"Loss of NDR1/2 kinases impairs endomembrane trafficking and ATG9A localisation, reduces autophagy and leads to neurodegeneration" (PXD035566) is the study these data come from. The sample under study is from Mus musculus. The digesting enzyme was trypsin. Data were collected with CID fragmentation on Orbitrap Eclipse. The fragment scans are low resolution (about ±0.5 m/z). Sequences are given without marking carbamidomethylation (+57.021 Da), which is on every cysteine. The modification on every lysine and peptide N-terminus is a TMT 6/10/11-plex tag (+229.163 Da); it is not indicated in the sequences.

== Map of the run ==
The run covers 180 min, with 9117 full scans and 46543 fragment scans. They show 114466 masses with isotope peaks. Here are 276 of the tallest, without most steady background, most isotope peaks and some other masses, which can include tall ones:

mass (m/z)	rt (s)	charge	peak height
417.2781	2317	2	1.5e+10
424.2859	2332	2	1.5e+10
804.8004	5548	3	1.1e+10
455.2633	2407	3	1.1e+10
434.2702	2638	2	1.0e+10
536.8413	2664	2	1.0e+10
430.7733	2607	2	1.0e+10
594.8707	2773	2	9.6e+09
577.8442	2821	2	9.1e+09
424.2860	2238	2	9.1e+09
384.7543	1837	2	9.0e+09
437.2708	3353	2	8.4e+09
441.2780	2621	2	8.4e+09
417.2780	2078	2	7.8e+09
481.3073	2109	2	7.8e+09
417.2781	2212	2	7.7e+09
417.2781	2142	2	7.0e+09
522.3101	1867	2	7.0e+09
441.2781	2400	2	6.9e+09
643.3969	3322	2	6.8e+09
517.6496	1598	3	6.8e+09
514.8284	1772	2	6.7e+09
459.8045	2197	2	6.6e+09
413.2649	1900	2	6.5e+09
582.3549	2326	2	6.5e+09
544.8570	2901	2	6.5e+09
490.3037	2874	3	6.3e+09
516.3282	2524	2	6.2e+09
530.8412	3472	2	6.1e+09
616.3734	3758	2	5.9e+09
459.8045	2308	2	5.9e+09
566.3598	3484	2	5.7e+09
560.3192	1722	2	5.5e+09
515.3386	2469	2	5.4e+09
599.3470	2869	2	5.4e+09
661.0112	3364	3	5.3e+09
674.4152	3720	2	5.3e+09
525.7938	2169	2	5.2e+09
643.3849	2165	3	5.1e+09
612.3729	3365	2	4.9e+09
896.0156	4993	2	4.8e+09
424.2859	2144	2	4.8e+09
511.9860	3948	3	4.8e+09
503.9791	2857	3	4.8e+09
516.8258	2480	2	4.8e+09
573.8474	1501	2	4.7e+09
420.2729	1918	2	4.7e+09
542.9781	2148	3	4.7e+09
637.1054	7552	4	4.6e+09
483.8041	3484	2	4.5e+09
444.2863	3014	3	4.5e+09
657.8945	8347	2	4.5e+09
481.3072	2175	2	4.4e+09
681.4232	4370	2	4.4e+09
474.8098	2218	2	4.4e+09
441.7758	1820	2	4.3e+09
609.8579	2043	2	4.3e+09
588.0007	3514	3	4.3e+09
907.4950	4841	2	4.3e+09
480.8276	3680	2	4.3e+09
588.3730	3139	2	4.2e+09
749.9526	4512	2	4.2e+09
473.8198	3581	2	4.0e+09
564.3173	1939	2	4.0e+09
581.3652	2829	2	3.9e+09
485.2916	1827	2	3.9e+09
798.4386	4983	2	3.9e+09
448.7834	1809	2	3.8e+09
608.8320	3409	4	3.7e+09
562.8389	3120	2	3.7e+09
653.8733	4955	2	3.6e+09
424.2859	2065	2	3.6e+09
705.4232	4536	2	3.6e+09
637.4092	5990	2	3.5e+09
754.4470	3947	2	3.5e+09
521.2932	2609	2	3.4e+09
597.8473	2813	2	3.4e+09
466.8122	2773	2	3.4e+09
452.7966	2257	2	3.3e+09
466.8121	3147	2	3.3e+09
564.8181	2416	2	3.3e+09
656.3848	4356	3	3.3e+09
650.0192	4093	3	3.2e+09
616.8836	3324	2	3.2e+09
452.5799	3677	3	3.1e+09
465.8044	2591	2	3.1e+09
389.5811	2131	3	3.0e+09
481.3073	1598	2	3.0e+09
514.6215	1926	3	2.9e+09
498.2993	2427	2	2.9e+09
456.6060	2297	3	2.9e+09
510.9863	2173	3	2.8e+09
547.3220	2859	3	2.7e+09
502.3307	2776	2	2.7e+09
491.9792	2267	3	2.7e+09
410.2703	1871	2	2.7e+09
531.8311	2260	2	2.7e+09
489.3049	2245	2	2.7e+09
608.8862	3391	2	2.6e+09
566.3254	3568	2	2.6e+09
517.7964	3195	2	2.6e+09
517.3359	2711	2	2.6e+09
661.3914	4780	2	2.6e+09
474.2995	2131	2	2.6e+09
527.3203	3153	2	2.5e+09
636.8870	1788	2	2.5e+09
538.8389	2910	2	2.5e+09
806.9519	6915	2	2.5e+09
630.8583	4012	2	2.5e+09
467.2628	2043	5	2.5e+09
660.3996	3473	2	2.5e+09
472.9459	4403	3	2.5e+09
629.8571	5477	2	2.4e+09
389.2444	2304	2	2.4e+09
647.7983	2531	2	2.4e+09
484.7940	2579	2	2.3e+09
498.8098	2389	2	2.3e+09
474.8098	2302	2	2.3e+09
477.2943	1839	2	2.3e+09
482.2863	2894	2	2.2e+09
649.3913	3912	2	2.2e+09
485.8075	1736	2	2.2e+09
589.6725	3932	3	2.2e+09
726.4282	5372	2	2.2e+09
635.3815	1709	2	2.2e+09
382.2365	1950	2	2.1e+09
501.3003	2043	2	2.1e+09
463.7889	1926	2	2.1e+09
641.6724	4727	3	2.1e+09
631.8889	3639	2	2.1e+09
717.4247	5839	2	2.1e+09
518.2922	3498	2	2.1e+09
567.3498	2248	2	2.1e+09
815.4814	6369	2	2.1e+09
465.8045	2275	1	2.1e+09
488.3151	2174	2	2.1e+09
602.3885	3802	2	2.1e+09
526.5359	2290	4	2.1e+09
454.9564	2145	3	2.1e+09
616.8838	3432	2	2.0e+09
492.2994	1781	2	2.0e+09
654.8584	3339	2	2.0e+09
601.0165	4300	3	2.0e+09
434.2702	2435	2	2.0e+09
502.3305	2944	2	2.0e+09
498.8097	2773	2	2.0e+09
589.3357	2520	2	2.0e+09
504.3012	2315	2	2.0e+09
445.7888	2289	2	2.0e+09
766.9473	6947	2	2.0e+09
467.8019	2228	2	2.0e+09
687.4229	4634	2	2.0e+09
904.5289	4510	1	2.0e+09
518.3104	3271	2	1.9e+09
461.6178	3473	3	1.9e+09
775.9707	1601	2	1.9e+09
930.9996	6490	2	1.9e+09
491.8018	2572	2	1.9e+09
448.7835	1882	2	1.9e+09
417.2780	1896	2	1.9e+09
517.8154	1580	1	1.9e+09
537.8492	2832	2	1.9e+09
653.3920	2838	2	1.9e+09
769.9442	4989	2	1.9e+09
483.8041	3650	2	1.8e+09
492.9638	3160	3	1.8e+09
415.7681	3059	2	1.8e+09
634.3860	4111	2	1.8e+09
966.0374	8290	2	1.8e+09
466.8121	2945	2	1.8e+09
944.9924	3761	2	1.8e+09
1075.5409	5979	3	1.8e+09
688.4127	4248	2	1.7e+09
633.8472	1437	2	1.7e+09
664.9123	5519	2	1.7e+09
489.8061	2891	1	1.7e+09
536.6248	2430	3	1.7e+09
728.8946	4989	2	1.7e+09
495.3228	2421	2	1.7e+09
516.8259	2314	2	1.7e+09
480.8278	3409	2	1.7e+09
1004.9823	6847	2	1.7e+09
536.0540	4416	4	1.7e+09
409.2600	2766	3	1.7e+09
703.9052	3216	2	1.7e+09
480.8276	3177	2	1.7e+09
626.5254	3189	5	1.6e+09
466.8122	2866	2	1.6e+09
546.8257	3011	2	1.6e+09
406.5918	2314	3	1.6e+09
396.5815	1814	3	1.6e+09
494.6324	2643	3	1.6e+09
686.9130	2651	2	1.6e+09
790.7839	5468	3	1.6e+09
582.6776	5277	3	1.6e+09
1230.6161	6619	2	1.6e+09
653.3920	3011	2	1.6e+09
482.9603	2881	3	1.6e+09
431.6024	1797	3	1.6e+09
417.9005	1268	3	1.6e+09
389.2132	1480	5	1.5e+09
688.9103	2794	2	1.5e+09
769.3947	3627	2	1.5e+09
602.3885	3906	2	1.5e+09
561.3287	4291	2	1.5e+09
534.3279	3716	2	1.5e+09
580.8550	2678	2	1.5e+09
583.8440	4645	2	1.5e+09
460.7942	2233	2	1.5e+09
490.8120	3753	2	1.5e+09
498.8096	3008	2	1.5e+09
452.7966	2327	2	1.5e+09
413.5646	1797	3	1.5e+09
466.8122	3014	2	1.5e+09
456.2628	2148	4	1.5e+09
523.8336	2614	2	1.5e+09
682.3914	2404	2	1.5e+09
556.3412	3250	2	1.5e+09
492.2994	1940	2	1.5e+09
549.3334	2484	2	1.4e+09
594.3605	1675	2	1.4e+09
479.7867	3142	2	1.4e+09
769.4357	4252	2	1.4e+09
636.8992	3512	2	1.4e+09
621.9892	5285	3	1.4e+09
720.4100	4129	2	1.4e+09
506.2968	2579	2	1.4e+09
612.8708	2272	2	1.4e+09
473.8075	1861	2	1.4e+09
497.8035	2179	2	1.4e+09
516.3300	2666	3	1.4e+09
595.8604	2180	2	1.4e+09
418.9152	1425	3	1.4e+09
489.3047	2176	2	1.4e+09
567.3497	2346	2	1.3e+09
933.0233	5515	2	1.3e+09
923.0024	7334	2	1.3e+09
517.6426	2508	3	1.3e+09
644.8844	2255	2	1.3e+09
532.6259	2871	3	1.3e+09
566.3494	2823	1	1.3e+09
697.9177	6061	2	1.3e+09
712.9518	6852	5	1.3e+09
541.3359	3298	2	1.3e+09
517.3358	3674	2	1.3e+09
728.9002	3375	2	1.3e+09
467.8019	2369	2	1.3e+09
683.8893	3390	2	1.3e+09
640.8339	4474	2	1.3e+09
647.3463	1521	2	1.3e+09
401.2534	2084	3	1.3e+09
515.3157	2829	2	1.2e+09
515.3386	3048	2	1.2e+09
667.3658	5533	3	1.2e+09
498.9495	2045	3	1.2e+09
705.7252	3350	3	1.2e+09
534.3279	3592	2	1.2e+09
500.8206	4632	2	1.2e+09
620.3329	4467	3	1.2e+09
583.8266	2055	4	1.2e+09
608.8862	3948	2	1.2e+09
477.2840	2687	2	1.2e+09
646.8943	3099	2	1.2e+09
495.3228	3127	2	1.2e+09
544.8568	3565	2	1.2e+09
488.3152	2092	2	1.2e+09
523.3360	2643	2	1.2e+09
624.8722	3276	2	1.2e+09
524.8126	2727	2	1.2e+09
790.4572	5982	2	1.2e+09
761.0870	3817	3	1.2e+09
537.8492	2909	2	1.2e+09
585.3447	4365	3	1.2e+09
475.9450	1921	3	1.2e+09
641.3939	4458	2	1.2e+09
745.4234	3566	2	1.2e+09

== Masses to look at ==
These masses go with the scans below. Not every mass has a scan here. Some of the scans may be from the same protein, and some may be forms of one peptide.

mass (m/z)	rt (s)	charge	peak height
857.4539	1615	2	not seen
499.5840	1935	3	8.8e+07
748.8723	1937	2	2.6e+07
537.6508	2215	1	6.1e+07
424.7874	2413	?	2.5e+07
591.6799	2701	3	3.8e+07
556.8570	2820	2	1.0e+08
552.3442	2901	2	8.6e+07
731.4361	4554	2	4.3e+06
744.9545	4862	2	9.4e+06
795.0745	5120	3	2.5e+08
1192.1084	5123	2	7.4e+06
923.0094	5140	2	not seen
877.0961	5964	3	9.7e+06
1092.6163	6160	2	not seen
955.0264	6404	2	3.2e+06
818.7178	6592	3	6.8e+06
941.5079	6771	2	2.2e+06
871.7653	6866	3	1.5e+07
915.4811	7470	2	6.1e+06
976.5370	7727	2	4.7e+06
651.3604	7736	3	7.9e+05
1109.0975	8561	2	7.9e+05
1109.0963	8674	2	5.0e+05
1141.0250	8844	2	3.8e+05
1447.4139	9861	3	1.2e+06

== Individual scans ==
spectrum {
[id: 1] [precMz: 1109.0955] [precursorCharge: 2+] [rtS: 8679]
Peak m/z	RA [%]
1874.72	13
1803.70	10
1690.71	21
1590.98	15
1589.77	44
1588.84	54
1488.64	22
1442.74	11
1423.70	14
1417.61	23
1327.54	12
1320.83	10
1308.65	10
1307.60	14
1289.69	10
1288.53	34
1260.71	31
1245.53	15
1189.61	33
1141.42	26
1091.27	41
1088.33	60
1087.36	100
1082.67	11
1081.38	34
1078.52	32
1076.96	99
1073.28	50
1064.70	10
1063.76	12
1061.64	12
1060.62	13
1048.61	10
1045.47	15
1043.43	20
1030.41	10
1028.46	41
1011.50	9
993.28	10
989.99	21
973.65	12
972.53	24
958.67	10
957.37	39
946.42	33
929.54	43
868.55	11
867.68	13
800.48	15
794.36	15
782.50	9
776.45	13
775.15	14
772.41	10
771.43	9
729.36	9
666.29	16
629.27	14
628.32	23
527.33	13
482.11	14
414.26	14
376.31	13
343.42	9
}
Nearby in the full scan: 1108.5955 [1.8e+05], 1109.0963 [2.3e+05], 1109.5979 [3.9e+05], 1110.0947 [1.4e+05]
Peptide matches:
* LALTTAEFLAYQ(+0.98)CEK | low, 50%
Source protein: V-type proton ATPase subunit B, brain isoform (Atp6v1b2, P62814) (or a close relative), if the peptide is right
Assigned peaks: 376.31 -> y1; 794.36 -> y4; 957.37 -> y5; 1028.46 -> y6; 1141.42 -> y7; 1288.53 -> y8; 1417.61 -> y9; 1488.64 -> y10; 1690.71 -> y12; 1803.70 -> y13; 1874.72 -> y14; 414.26 -> b2; 527.33 -> b3; 628.32 -> b4; 729.36 -> b5; 800.48 -> b6; 929.54 -> b7; 1189.61 -> b9; 1260.71 -> b10; 1423.70 -> b11; 782.50 -> b6-H2O; 772.41 -> a6; 1289.69 -> y8 13C

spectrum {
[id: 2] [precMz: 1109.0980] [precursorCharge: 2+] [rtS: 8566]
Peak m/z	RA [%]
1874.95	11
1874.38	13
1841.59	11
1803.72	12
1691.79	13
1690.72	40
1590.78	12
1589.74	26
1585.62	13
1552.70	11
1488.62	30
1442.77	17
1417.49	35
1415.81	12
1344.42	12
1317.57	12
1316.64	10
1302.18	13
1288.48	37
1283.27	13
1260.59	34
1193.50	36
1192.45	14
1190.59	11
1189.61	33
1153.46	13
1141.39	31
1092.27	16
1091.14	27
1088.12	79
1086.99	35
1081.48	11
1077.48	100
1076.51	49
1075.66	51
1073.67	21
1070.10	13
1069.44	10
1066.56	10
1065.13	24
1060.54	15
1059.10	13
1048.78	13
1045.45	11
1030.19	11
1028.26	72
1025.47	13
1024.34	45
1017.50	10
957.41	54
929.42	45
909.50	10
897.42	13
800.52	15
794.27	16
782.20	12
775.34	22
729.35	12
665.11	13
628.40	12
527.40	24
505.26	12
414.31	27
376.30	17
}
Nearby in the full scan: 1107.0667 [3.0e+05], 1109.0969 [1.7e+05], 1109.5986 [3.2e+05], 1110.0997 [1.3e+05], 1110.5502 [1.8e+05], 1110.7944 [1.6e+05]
Peptide matches:
* LALTTAEFLAYQ(+0.98)CEK | very high, 99%
Source protein: V-type proton ATPase subunit B, brain isoform (Atp6v1b2, P62814) (or a close relative)
Assigned peaks: 376.30 -> y1; 505.26 -> y2; 665.11 -> y3; 794.27 -> y4; 957.41 -> y5; 1028.26 -> y6; 1141.39 -> y7; 1288.48 -> y8; 1417.49 -> y9; 1488.62 -> y10; 1589.74 -> y11; 1690.72 -> y12; 1803.72 -> y13; 1874.95 -> y14; 414.31 -> b2; 527.40 -> b3; 628.40 -> b4; 729.35 -> b5; 800.52 -> b6; 929.42 -> b7; 1189.61 -> b9; 1260.59 -> b10; 1552.70 -> b12; 1841.59 -> b14; 782.20 -> b6-H2O; 1190.59 -> b9 13C; 1590.78 -> y11 13C; 1691.79 -> y12 13C

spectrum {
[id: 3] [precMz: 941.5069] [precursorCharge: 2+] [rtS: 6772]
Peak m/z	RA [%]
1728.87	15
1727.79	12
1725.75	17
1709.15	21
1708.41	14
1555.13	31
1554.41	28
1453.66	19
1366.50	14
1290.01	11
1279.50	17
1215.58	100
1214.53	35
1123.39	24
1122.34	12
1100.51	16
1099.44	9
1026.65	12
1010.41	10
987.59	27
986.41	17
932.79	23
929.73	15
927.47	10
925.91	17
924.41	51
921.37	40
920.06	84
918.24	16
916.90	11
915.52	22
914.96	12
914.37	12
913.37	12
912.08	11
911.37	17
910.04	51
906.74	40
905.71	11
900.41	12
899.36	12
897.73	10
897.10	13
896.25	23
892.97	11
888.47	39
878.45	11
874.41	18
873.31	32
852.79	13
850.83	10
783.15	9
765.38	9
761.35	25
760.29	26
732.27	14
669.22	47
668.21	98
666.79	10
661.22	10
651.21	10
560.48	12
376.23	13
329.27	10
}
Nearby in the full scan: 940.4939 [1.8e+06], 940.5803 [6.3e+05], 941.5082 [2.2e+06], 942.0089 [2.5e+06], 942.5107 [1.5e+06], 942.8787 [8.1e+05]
Peptide matches:
* VTSSGVLLLDNYTDR | very high, 99%
Source protein: Phosphodiesterase (Pde4b, B1AWC9)
Assigned peaks: 668.21 -> y5; 783.15 -> y6; 896.25 -> y7; 1122.34 -> y9; 661.22 -> b5; 760.29 -> b6; 873.31 -> b7; 986.41 -> b8; 1099.44 -> b9; 1214.53 -> b10; 651.21 -> y5-NH3; 732.27 -> a6; 669.22 -> y5 13C; 874.41 -> b7 13C; 897.10 -> y7 13C

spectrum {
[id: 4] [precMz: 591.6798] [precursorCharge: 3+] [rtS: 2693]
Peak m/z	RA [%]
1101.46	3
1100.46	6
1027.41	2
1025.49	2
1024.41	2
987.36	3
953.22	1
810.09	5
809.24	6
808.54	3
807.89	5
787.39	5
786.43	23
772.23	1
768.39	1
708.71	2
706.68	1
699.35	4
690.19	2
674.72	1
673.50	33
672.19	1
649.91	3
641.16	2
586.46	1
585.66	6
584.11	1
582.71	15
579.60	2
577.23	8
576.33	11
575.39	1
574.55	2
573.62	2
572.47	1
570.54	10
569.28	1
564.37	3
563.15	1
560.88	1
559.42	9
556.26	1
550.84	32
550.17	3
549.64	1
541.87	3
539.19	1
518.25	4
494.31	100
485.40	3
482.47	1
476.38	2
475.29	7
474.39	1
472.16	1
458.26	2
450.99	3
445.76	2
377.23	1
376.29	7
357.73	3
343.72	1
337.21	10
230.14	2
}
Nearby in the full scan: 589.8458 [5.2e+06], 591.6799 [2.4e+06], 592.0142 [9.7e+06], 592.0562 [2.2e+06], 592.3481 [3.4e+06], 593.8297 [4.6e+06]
Peptide matches:
* QRAEGTDIPTVK | very high, 99%
Source protein: Zinc finger C2HC domain-containing protein 1A (Zc2hc1a, Q8BJH1)
Assigned peaks: 376.29 -> y1; 475.29 -> y2; 576.33 -> y3; 673.50 -> y4; 337.21 -> y4++; 786.43 -> y5; 357.73 -> b4++; 987.36 -> b7; 494.31 -> b7++; 1100.46 -> b8; 550.84 -> b8++; 649.91 -> b10++; 559.42 -> y3-NH3; 541.87 -> b8-H2O++; 377.23 -> y1 13C; 476.38 -> y2 13C; 787.39 -> y5 13C; 1101.46 -> b8 13C

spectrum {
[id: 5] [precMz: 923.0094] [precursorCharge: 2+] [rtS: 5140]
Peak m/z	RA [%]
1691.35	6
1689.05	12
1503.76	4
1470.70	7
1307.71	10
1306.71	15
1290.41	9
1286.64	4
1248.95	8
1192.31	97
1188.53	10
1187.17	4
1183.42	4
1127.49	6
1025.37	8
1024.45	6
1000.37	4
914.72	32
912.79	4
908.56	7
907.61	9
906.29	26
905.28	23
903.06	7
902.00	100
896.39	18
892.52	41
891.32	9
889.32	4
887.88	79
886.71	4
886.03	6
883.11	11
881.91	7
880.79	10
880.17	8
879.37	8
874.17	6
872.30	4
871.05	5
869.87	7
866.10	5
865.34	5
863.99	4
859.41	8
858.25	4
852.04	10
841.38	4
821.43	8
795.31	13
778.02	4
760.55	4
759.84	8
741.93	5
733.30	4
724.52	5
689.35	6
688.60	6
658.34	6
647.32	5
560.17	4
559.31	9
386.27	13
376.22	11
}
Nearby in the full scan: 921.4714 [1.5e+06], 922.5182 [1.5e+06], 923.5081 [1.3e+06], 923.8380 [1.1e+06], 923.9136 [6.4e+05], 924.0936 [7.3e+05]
Peptide matches:
* SIEVYSAYNNVK | high, 90%
Source protein: ATPase WRNIP1 (Wrnip1, Q91XU0)
Assigned peaks: 376.22 -> y1; 1024.45 -> y7; 1286.64 -> y9; 559.31 -> b3; 658.34 -> b4; 821.43 -> b5; 560.17 -> b3 13C

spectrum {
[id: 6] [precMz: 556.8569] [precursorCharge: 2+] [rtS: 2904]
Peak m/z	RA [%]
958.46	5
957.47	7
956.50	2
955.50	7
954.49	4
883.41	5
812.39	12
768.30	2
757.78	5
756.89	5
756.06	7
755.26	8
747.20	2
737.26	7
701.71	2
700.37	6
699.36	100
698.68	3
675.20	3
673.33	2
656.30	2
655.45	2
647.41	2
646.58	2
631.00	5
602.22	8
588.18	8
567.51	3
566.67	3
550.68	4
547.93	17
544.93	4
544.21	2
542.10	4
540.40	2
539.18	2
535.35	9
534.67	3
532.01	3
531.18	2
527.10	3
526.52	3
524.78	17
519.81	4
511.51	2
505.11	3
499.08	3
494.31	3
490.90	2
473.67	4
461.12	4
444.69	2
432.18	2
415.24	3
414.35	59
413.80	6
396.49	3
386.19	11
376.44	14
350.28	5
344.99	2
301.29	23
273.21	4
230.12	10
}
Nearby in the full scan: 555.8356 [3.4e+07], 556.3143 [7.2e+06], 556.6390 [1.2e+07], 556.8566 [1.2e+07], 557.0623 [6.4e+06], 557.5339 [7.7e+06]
Peptide matches: no reliable match

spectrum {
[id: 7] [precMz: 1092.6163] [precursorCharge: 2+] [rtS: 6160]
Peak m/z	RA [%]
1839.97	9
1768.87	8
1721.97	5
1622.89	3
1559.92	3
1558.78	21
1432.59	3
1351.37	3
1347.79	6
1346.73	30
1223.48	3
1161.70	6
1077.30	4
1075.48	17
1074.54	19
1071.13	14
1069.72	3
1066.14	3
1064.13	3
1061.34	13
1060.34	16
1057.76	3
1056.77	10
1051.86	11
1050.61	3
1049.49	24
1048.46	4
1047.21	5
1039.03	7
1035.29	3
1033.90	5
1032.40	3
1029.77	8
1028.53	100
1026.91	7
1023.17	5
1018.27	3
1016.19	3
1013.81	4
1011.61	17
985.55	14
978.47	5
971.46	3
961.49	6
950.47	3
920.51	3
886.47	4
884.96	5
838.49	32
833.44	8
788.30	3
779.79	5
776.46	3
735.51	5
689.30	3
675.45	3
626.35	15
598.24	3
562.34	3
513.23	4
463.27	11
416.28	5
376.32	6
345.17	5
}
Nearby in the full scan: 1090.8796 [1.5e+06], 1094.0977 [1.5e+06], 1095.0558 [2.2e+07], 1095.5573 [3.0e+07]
Peptide matches:
* DAPLPDGQSLQGTLVSK | very high, 99%
Source protein: Mediator of RNA polymerase II transcription subunit 1 (Med1, Q925J9)
Assigned peaks: 376.32 -> y1; 463.27 -> y2; 562.34 -> y3; 675.45 -> y4; 776.46 -> y5; 833.44 -> y6; 961.49 -> y7; 1074.54 -> y8; 1161.70 -> y9; 1346.73 -> y11; 1558.78 -> y13; 779.79 -> y13++; 1768.87 -> y15; 884.96 -> y15++; 1839.97 -> y16; 920.51 -> y16++; 345.17 -> b1; 416.28 -> b2; 513.23 -> b3; 626.35 -> b4; 838.49 -> b6; 1223.48 -> b10; 1622.89 -> b14; 1721.97 -> b15; 598.24 -> a4; 1347.79 -> y11 13C; 1559.92 -> y13 13C

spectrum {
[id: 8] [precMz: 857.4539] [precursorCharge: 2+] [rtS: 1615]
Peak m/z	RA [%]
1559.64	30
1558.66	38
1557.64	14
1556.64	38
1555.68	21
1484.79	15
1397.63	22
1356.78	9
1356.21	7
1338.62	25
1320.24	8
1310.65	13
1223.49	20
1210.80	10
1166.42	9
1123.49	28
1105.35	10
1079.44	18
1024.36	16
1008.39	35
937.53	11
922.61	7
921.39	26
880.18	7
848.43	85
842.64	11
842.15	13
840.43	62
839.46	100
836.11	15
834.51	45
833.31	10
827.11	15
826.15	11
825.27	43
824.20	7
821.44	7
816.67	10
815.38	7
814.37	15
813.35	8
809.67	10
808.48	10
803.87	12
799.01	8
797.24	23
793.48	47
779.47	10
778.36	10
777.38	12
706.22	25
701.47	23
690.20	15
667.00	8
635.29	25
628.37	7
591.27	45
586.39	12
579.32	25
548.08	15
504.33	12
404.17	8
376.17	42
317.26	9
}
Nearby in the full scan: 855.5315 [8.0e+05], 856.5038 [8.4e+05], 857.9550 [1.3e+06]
Peptide matches:
* SSSGSASSGSVSQK | very high, 99%
Source protein: Mediator of RNA polymerase II transcription subunit 1 (Med1, Q925J9)
Assigned peaks: 504.33 -> y2; 591.27 -> y3; 690.20 -> y4; 777.38 -> y5; 834.51 -> y6; 921.39 -> y7; 1008.39 -> y8; 1079.44 -> y9; 1166.42 -> y10; 1223.49 -> y11; 1310.65 -> y12; 1397.63 -> y13; 317.26 -> b1; 404.17 -> b2; 548.08 -> b4; 635.29 -> b5; 706.22 -> b6; 793.48 -> b7; 880.18 -> b8; 937.53 -> b9; 1024.36 -> b10; 1123.49 -> b11; 1338.62 -> b13; 1105.35 -> b11-H2O; 376.17 -> y1 or a2; 848.43 -> p-H2O++

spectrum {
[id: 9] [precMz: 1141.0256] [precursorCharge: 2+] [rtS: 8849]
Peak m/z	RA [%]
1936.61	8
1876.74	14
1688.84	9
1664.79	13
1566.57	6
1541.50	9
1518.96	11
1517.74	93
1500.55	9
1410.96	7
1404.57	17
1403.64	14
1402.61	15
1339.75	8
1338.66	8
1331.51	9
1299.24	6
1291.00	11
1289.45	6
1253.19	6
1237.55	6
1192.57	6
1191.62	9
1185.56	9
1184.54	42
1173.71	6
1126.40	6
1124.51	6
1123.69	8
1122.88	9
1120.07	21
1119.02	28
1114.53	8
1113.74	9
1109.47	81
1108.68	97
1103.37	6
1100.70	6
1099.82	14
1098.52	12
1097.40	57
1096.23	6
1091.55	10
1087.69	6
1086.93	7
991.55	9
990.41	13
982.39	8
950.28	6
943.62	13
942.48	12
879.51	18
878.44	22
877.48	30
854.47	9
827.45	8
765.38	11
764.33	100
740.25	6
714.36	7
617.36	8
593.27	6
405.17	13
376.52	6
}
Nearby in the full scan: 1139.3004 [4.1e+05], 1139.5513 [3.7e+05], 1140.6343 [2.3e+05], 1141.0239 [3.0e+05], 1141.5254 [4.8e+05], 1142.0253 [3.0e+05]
Peptide matches:
* DFTFNQDSFADFPDMVR | very high, 99%
Source protein: Lysosomal alpha-glucosidase (Gaa, P70699)
Assigned peaks: 405.17 -> y3; 617.36 -> y5; 764.33 -> y6; 950.28 -> y8; 1184.54 -> y10; 714.36 -> y12++; 1541.50 -> y13; 1688.84 -> y14; 593.27 -> b3; 740.25 -> b4; 854.47 -> b5; 982.39 -> b6; 1331.51 -> b9; 1402.61 -> b10; 1517.74 -> b11; 1664.79 -> b12; 1876.74 -> b14; 1500.55 -> b11-NH3; 1097.40 -> y9 or b7; 765.38 -> y6 13C; 1185.56 -> y10 13C; 1403.64 -> b10 13C

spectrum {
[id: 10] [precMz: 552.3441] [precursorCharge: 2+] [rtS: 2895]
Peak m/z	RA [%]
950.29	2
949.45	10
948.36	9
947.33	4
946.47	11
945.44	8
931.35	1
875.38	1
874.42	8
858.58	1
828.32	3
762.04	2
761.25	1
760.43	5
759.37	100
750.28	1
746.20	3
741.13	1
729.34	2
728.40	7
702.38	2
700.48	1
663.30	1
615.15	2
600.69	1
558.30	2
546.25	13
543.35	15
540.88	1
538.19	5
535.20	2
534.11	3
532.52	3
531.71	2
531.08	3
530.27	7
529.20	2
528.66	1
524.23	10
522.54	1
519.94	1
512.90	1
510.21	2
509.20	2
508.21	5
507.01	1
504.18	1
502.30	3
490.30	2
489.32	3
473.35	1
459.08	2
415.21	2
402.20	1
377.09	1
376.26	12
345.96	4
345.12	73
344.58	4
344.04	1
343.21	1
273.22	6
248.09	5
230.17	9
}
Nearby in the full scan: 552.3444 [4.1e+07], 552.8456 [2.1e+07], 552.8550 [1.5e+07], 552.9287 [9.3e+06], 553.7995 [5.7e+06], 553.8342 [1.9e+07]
Peptide matches: unassigned

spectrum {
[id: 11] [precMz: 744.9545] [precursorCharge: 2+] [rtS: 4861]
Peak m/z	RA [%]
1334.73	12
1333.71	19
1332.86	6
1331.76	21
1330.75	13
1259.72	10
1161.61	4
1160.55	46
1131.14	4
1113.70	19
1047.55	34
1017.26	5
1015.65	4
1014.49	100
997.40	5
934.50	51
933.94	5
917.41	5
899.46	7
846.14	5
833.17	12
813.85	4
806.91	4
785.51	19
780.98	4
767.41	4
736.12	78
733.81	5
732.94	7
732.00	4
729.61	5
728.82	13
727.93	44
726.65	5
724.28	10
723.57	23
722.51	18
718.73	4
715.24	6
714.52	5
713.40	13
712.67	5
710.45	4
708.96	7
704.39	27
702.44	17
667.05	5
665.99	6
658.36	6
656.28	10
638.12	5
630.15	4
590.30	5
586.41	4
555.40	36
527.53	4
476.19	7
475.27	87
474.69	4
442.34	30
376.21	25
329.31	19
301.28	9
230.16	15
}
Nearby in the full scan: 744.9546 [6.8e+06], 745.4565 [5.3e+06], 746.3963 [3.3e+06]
Peptide matches:
* VLITENDVK | very high, 99%
Source protein: ATPase WRNIP1 (Wrnip1, Q91XU0)
Assigned peaks: 376.21 -> y1; 475.27 -> y2; 590.30 -> y3; 704.39 -> y4; 934.50 -> y6; 1047.55 -> y7; 1160.55 -> y8; 329.31 -> b1; 442.34 -> b2; 555.40 -> b3; 785.51 -> b5; 899.46 -> b6; 1014.49 -> b7; 1113.70 -> b8; 917.41 -> y6-NH3; 767.41 -> b5-H2O; 301.28 -> a1; 527.53 -> a3; 736.12 -> p-H2O++; 476.19 -> y2 13C; 1015.65 -> b7 13C; 1161.61 -> y8 13C

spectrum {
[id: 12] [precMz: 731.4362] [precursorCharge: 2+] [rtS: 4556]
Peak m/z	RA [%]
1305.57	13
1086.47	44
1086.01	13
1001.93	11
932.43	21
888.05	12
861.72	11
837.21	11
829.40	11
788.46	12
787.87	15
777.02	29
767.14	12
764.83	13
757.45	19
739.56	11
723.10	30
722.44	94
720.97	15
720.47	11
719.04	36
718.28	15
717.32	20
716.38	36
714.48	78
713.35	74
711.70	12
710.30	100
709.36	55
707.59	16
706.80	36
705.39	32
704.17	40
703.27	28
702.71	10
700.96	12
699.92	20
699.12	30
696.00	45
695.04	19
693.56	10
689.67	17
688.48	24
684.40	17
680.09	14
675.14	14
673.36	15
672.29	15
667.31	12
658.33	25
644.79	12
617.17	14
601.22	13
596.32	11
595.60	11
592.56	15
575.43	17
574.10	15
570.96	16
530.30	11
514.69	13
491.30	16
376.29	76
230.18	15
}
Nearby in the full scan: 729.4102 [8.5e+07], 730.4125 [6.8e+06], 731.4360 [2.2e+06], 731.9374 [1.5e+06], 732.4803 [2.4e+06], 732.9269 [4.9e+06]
Peptide matches:
* NSVAGVLTN(+0.98)K | very high, 99%
Source protein: Zinc finger C2HC domain-containing protein 1A (Zc2hc1a, Q8BJH1)
Assigned peaks: 376.29 -> y1; 491.30 -> y2; 932.43 -> y7; 530.30 -> b3; 601.22 -> b4; 658.33 -> b5; 757.45 -> b6; 1086.47 -> b9; 722.44 -> p-H2O++

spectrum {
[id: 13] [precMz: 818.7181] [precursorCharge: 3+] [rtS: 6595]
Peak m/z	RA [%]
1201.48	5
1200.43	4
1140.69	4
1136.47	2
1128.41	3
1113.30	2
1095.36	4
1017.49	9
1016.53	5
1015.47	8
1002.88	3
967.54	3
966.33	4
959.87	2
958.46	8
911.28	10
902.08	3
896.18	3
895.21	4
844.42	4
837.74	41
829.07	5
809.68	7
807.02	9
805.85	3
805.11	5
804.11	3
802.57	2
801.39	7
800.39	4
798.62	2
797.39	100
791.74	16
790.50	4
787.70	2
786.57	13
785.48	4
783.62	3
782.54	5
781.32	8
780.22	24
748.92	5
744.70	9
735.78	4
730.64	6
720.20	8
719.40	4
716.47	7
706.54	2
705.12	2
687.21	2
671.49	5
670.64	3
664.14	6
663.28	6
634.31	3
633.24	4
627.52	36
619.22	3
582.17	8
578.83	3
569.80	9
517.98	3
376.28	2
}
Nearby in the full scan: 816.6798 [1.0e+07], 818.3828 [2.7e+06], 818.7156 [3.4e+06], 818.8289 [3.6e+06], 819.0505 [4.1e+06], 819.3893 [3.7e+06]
Peptide matches:
* RDFTFNQDSFADFPDM(+15.99)VR selected as M+1 | high, 90%
* RDFTFNQDSFADFP(+15.99)DMVR selected as M+1 | very low, 5%
The fragments leave the site open.
Source protein: Lysosomal alpha-glucosidase (Gaa, P70699)
Assigned peaks (best match): 633.24 -> y5; 966.33 -> y8; 1200.43 -> y10; 569.80 -> b7++; 627.52 -> b8++; 744.70 -> b10++; 837.74 -> b12++; 911.28 -> b13++; 780.22 -> y6 or b11++

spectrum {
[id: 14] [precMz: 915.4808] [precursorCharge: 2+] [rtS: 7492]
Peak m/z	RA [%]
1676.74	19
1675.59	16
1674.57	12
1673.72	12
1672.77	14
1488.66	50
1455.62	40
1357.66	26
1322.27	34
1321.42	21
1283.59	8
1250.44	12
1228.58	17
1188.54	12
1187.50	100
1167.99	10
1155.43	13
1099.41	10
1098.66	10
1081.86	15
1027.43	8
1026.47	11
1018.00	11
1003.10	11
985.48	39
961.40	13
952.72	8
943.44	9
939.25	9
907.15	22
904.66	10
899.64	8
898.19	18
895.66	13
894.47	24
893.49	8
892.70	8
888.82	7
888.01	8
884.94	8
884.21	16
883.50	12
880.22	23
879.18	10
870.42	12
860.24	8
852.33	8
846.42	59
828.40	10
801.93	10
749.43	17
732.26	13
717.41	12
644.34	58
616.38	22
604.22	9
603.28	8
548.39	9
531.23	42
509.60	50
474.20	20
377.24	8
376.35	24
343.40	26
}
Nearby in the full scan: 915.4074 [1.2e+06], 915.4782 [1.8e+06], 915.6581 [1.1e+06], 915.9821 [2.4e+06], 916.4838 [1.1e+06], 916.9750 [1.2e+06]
Peptide matches:
* IMEEFFQQGDK | moderate, 75%
* CNVENLPRSREAR | very low, 5%
The evidence is split between these peptides.
Source protein: Phosphodiesterase (Pde4b, B1AWC9), if the peptide is right
Assigned peaks (best match): 376.35 -> y1; 548.39 -> y3; 1098.66 -> y7; 343.40 -> b1; 603.28 -> b3; 732.26 -> b4; 1026.47 -> b6; 474.20 -> b2 or y2-NH3; 377.24 -> y1 13C; 1027.43 -> b6 13C

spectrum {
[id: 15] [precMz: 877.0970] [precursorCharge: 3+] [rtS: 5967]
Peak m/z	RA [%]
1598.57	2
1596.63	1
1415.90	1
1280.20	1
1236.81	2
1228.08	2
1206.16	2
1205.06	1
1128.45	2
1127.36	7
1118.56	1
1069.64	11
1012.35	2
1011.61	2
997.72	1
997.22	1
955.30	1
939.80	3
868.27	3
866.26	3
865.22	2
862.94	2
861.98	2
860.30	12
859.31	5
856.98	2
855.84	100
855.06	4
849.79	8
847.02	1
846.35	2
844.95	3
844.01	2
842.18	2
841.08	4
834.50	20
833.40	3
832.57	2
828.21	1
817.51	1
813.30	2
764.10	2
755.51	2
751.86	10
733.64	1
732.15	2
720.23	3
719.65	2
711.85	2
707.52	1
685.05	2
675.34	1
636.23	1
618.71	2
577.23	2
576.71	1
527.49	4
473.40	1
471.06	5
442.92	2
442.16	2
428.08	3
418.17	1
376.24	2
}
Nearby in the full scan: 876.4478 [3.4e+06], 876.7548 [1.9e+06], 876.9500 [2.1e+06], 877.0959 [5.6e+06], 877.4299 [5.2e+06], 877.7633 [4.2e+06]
Peptide matches:
* TSCEFTGDILRTPVSEDM(+15.99)LGR | high, 90%
Source protein: V-type proton ATPase subunit B, brain isoform (Atp6v1b2, P62814)
Assigned peaks: 751.86 -> y13++; 1127.36 -> b8; 1069.64 -> b17++; 1228.08 -> b20++; 1128.45 -> b8 13C

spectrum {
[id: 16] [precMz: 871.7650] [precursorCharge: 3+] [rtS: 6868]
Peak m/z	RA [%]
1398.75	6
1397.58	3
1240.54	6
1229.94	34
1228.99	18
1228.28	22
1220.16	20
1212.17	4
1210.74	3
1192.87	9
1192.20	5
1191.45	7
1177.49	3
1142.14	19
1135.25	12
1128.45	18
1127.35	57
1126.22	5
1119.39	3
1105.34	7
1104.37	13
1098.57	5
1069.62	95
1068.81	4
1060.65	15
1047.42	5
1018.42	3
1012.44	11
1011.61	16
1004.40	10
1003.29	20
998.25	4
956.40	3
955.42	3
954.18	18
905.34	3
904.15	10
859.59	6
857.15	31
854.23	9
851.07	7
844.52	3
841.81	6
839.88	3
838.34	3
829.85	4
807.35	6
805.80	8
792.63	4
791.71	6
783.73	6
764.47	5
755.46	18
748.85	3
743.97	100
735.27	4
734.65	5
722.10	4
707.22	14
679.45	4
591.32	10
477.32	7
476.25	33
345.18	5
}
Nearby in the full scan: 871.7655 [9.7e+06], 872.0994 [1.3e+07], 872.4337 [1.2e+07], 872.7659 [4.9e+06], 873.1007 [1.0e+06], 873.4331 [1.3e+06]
Against scan 15, the neutral mass is about 16.00 Da lighter. The peaks in common include that scan's b8 and b17++. Shifted by that mass, divided by the ion's charge: scan 15's b20++ to 1220.16, y13++ to 743.97.
Peptide matches:
* TSCEFTGDILRTPVSEDMLGR | very high, 99%
Source protein: V-type proton ATPase subunit B, brain isoform (Atp6v1b2, P62814)
Assigned peaks: 345.18 -> y3; 476.25 -> y4; 591.32 -> y5; 807.35 -> y7; 1003.29 -> y9; 1104.37 -> y10; 743.97 -> y13++; 829.85 -> y15++; 954.18 -> y17++; 1018.42 -> y18++; 1098.57 -> y19++; 1142.14 -> y20++; 707.22 -> b4; 1127.35 -> b8; 1240.54 -> b9; 755.46 -> b11++; 805.80 -> b12++; 904.15 -> b14++; 1069.62 -> b17++; 1135.25 -> b18++; 1191.45 -> b19++; 1220.16 -> b20++; 1060.65 -> b17-H2O++; 854.23 -> b5 or b13++; 477.32 -> y4 13C; 1004.40 -> y9 13C; 1105.34 -> y10 13C; 1128.45 -> b8 13C

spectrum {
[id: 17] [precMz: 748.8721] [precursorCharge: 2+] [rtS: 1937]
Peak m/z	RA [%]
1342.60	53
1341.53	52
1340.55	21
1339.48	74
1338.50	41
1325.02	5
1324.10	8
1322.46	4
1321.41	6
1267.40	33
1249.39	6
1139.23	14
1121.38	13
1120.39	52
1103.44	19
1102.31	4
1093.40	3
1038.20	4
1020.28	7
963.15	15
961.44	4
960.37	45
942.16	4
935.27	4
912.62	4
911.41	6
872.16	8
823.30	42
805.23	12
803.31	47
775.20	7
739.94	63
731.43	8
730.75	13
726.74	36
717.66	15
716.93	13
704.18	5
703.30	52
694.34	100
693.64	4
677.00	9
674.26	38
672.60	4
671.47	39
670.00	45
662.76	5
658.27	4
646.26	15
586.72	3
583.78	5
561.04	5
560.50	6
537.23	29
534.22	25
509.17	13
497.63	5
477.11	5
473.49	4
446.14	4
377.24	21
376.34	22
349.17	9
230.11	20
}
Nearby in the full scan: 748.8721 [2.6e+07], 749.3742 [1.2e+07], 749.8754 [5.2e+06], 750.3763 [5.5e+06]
Peptide matches:
* FCHECGTK | very high, 99%
Source protein: Zinc finger C2HC domain-containing protein 1A (Zc2hc1a, Q8BJH1)
Assigned peaks: 376.34 -> y1; 477.11 -> y2; 534.22 -> y3; 694.34 -> y4; 823.30 -> y5; 960.37 -> y6; 1120.39 -> y7; 537.23 -> b2; 674.26 -> b3; 803.31 -> b4; 963.15 -> b5; 1020.28 -> b6; 805.23 -> y5-H2O; 1102.31 -> y7-H2O; 349.17 -> a1; 509.17 -> a2; 646.26 -> a3; 935.27 -> a5; 1093.40 -> a7; 1103.44 -> b7-H2O or y7-NH3; 739.94 -> p-H2O++; 961.44 -> y6 13C

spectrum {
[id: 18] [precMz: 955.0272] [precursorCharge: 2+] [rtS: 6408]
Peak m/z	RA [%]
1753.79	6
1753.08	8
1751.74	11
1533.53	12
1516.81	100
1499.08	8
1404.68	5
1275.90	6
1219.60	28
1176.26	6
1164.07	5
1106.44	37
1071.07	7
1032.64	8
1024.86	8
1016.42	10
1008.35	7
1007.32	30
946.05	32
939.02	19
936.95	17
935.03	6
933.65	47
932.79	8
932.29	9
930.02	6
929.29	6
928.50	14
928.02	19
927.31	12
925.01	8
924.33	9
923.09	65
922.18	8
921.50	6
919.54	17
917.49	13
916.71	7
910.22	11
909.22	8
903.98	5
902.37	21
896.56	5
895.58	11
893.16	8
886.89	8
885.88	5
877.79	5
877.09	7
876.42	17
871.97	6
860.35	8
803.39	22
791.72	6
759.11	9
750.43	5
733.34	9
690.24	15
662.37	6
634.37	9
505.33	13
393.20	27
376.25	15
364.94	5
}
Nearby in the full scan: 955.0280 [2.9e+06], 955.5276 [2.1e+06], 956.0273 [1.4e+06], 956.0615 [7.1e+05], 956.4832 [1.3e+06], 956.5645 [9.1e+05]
Peptide matches:
* YPSIIVNCVEEK | very high, 99%
Source protein: 5'-3' exoribonuclease 2 (Xrn2, Q9DBR1)
Assigned peaks: 376.25 -> y1; 505.33 -> y2; 634.37 -> y3; 733.34 -> y4; 893.16 -> y5; 1007.32 -> y6; 1106.44 -> y7; 1219.60 -> y8; 1516.81 -> y11; 759.11 -> y11++; 393.20 -> b1; 690.24 -> b4; 803.39 -> b5; 902.37 -> b6; 1016.42 -> b7; 1404.68 -> b10; 1533.53 -> b11; 876.42 -> y5-NH3; 662.37 -> a4; 946.05 -> p-H2O++; 1008.35 -> y6 13C

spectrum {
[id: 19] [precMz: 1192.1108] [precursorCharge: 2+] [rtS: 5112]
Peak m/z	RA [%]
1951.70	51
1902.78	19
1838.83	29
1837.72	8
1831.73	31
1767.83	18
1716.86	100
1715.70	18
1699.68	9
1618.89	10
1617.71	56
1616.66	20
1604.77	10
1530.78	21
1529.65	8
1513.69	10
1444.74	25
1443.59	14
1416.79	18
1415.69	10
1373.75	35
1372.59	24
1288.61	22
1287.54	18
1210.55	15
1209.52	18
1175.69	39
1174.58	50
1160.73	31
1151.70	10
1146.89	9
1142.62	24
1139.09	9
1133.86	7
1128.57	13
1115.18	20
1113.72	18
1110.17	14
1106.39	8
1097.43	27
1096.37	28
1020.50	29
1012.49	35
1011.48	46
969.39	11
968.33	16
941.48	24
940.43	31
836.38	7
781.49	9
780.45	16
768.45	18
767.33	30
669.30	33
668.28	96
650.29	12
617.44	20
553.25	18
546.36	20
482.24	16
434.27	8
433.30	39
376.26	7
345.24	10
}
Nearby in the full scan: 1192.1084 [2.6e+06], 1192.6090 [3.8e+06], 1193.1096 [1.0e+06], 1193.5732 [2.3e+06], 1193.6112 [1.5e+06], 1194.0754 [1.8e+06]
Peptide matches:
* DHADVSNQLYACYAIGK | very high, 99%
Source protein: V-type proton ATPase subunit B, brain isoform (Atp6v1b2, P62814)
Assigned peaks: 376.26 -> y1; 433.30 -> y2; 546.36 -> y3; 617.44 -> y4; 780.45 -> y5; 940.43 -> y6; 1011.48 -> y7; 1174.58 -> y8; 1287.54 -> y9; 1415.69 -> y10; 1529.65 -> y11; 1616.66 -> y12; 1715.70 -> y13; 1020.50 -> y16++; 345.24 -> b1; 482.24 -> b2; 553.25 -> b3; 668.28 -> b4; 767.33 -> b5; 968.33 -> b7; 1096.37 -> b8; 1209.52 -> b9; 1372.59 -> b10; 1443.59 -> b11; 1837.72 -> b14; 650.29 -> b4-H2O; 836.38 -> b6-H2O; 434.27 -> y2 13C; 669.30 -> b4 13C; 768.45 -> b5 13C; 781.49 -> y5 13C; 969.39 -> b7 13C; 1012.49 -> y7 13C; 1175.69 -> y8 13C; 1210.55 -> b9 13C

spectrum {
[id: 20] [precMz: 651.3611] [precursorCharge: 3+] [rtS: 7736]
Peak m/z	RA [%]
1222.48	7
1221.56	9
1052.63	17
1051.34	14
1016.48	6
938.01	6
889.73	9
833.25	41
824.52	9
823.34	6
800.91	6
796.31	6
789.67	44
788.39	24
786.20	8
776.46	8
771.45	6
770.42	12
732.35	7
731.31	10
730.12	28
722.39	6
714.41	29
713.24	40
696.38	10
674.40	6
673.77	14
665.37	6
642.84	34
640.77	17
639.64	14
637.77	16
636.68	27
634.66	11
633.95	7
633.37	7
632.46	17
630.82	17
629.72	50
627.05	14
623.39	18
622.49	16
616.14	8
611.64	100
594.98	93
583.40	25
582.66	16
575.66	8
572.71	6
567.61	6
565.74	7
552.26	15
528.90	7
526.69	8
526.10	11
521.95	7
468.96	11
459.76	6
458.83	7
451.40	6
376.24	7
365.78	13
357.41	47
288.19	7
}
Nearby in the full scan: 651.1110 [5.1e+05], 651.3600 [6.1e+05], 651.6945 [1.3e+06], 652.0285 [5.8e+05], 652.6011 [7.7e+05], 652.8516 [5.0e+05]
Peptide matches:
* TVYETLDIGW(+15.99)QLLR | low, 40%
Source protein: V-type proton ATPase subunit B, brain isoform (Atp6v1b2, P62814), if the peptide is right
Assigned peaks: 288.19 -> y2; 788.39 -> y6; 451.40 -> y7++; 1016.48 -> y8; 616.14 -> y10++; 722.39 -> b4; 823.34 -> b5; 468.96 -> b6++; 526.10 -> b7++; 582.66 -> b8++; 1221.56 -> b9; 611.64 -> b9++; 776.46 -> b11++; 833.25 -> b12++; 889.73 -> b13++; 713.24 -> y5-H2O; 770.42 -> y6-H2O; 1222.48 -> b9 13C

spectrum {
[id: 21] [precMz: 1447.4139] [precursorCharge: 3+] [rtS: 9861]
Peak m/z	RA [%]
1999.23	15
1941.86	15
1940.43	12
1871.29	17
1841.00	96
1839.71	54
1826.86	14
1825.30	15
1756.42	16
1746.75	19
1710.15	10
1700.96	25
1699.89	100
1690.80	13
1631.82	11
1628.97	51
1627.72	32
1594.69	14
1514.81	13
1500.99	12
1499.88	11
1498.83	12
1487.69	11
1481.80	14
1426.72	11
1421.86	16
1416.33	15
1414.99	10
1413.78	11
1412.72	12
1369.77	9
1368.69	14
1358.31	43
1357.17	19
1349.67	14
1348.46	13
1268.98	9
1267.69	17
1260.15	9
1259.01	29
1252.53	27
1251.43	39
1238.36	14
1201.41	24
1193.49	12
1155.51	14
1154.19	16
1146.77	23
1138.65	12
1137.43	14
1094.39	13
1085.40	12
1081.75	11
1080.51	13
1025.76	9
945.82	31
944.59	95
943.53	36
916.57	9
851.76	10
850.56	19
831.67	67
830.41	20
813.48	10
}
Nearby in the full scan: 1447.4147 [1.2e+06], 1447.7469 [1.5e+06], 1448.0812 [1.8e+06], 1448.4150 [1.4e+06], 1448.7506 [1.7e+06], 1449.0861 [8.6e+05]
Peptide matches:
* NGSITQIPILTMPNDDITHPIPDLTGYITEGQIYVDR | very high, 99%
Source protein: V-type proton ATPase subunit B, brain isoform (Atp6v1b2, P62814)
Assigned peaks: 850.56 -> y7; 1080.51 -> y9; 1193.49 -> y10; 1514.81 -> y13; 1627.72 -> y14; 1839.71 -> y16; 1094.39 -> y19++; 1201.41 -> y21++; 1259.01 -> y22++; 1421.86 -> y25++; 1487.69 -> y26++; 1594.69 -> y28++; 1999.23 -> y36++; 830.41 -> b6; 943.53 -> b7; 1498.83 -> b12; 1251.43 -> b21++; 1357.17 -> b23++; 813.48 -> b6-NH3; 1481.80 -> b12-NH3; 1025.76 -> y18++ or y27+++; 1499.88 -> b12 13C

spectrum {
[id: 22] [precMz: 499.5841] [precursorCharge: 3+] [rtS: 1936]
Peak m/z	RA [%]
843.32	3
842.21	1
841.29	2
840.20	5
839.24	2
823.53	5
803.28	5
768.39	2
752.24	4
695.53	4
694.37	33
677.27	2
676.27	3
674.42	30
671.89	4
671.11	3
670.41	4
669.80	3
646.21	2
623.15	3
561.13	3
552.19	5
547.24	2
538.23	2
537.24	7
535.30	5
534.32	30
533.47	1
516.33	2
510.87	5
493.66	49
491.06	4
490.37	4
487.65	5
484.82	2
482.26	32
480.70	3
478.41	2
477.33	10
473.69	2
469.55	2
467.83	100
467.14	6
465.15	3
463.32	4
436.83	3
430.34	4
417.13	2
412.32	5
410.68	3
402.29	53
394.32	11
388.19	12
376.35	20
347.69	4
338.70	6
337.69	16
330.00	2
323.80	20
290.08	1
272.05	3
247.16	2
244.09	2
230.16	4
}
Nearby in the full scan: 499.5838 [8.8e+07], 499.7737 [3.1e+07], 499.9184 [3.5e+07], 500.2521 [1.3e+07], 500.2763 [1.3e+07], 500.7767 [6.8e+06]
Same neutral mass as scan 17, in a different charge state and at about the same time. The peaks in common include that scan's b2, b3, b4, y1, y2, y3, y4 and y5.
Peptide matches:
* FCHECGTK | very high, 99%
Source protein: Zinc finger C2HC domain-containing protein 1A (Zc2hc1a, Q8BJH1)
Assigned peaks: 376.35 -> y1; 477.33 -> y2; 534.32 -> y3; 694.37 -> y4; 347.69 -> y4++; 823.53 -> y5; 412.32 -> y5++; 480.70 -> y6++; 537.24 -> b2; 674.42 -> b3; 337.69 -> b3++; 803.28 -> b4; 402.29 -> b4++; 482.26 -> b5++; 516.33 -> y3-H2O; 493.66 -> p-H2O+++; 478.41 -> y2 13C; 535.30 -> y3 13C; 538.23 -> b2 13C; 695.53 -> y4 13C

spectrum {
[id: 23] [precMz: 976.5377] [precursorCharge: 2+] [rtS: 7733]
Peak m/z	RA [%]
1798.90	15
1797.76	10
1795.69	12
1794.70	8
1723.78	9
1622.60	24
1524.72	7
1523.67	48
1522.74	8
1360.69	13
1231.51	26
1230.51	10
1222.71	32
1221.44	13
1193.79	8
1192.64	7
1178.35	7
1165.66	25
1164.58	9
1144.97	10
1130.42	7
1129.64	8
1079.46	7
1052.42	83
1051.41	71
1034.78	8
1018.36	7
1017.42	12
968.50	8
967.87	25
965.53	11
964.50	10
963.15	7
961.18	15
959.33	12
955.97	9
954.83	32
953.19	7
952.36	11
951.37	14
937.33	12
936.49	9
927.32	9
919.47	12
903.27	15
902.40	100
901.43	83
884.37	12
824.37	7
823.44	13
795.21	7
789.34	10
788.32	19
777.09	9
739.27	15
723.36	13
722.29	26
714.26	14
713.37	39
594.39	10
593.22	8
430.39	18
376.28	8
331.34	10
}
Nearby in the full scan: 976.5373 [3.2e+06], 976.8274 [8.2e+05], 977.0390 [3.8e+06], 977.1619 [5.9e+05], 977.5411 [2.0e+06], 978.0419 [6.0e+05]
Peptide matches:
* TVYETLDIGW(+15.99)QLLR | moderate, 70%
Source protein: V-type proton ATPase subunit B, brain isoform (Atp6v1b2, P62814), if the peptide is right
Assigned peaks: 788.32 -> y6; 901.43 -> y7; 1129.64 -> y9; 1230.51 -> y10; 1522.74 -> y12; 593.22 -> b3; 722.29 -> b4; 823.44 -> b5; 936.49 -> b6; 1051.41 -> b7; 1164.58 -> b8; 1221.44 -> b9; 713.37 -> y5-H2O; 884.37 -> y7-NH3; 795.21 -> a5; 1523.67 -> a11; 723.36 -> b4 13C; 789.34 -> y6 13C; 824.37 -> b5 13C

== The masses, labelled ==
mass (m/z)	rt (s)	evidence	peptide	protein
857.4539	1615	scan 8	SSSGSASSGSVSQK	Med1
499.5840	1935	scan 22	FCHECGTK	Zc2hc1a
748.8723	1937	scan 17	FCHECGTK	Zc2hc1a
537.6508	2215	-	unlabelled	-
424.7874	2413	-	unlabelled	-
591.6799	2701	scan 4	QRAEGTDIPTVK	Zc2hc1a
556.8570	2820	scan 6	unlabelled	-
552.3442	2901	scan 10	unlabelled	-
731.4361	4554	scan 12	NSVAGVLTN(+0.98)K	Zc2hc1a
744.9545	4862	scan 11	VLITENDVK	Wrnip1
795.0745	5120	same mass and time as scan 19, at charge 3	DHADVSNQLYACYAIGK	Atp6v1b2
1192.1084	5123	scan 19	DHADVSNQLYACYAIGK	Atp6v1b2
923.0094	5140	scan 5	SIEVYSAYNNVK	Wrnip1
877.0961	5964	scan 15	TSCEFTGDILRTPVSEDM(+15.99)LGR	Atp6v1b2
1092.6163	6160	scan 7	DAPLPDGQSLQGTLVSK	Med1
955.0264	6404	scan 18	YPSIIVNCVEEK	Xrn2
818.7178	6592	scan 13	RDFTFNQDSFADFPDM(+15.99)VR selected as M+1 (site uncertain)	Gaa
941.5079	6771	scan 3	VTSSGVLLLDNYTDR	Pde4b
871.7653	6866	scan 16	TSCEFTGDILRTPVSEDMLGR	Atp6v1b2
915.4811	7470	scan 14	IMEEFFQQGDK (uncertain)	Pde4b, if the peptide is right
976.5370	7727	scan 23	TVYETLDIGW(+15.99)QLLR (uncertain)	Atp6v1b2, if the peptide is right
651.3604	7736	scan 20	TVYETLDIGW(+15.99)QLLR (only a guess)	Atp6v1b2, if the peptide is right
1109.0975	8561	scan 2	LALTTAEFLAYQ(+0.98)CEK	Atp6v1b2 (or a close relative)
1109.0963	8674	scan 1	LALTTAEFLAYQ(+0.98)CEK (uncertain)	Atp6v1b2 (or a close relative), if the peptide is right
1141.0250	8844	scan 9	DFTFNQDSFADFPDMVR	Gaa
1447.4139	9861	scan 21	NGSITQIPILTMPNDDITHPIPDLTGYITEGQIYVDR	Atp6v1b2

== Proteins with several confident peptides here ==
- Scans 2, 15, 16, 19 and 21: 4 peptides of V-type proton ATPase subunit B, brain isoform (Atp6v1b2, P62814). These scans cover residues 110-130, 277-291, 345-381 and 414-430 of its 511 residues. 1 of the peptides could also come from a close relative. Scans 1, 20 and 23 may belong here too.
- Scans 4, 12, 17 and 22: 3 peptides of Zinc finger C2HC domain-containing protein 1A (Zc2hc1a, Q8BJH1). These scans cover residues 54-65, 250-259 and 298-305 of its 324 residues.
- Scans 5 and 11: 2 peptides of ATPase WRNIP1 (Wrnip1, Q91XU0). These scans cover residues 469-477 and 585-596 of its 660 residues.
- Scans 7 and 8: 2 peptides of Mediator of RNA polymerase II transcription subunit 1 (Med1, Q925J9). These scans cover residues 379-395 and 1247-1260 of its 1575 residues.
- Scans 9 and 13: 2 peptides of Lysosomal alpha-glucosidase (Gaa, P70699). These scans cover residues 412-429 of its 953 residues.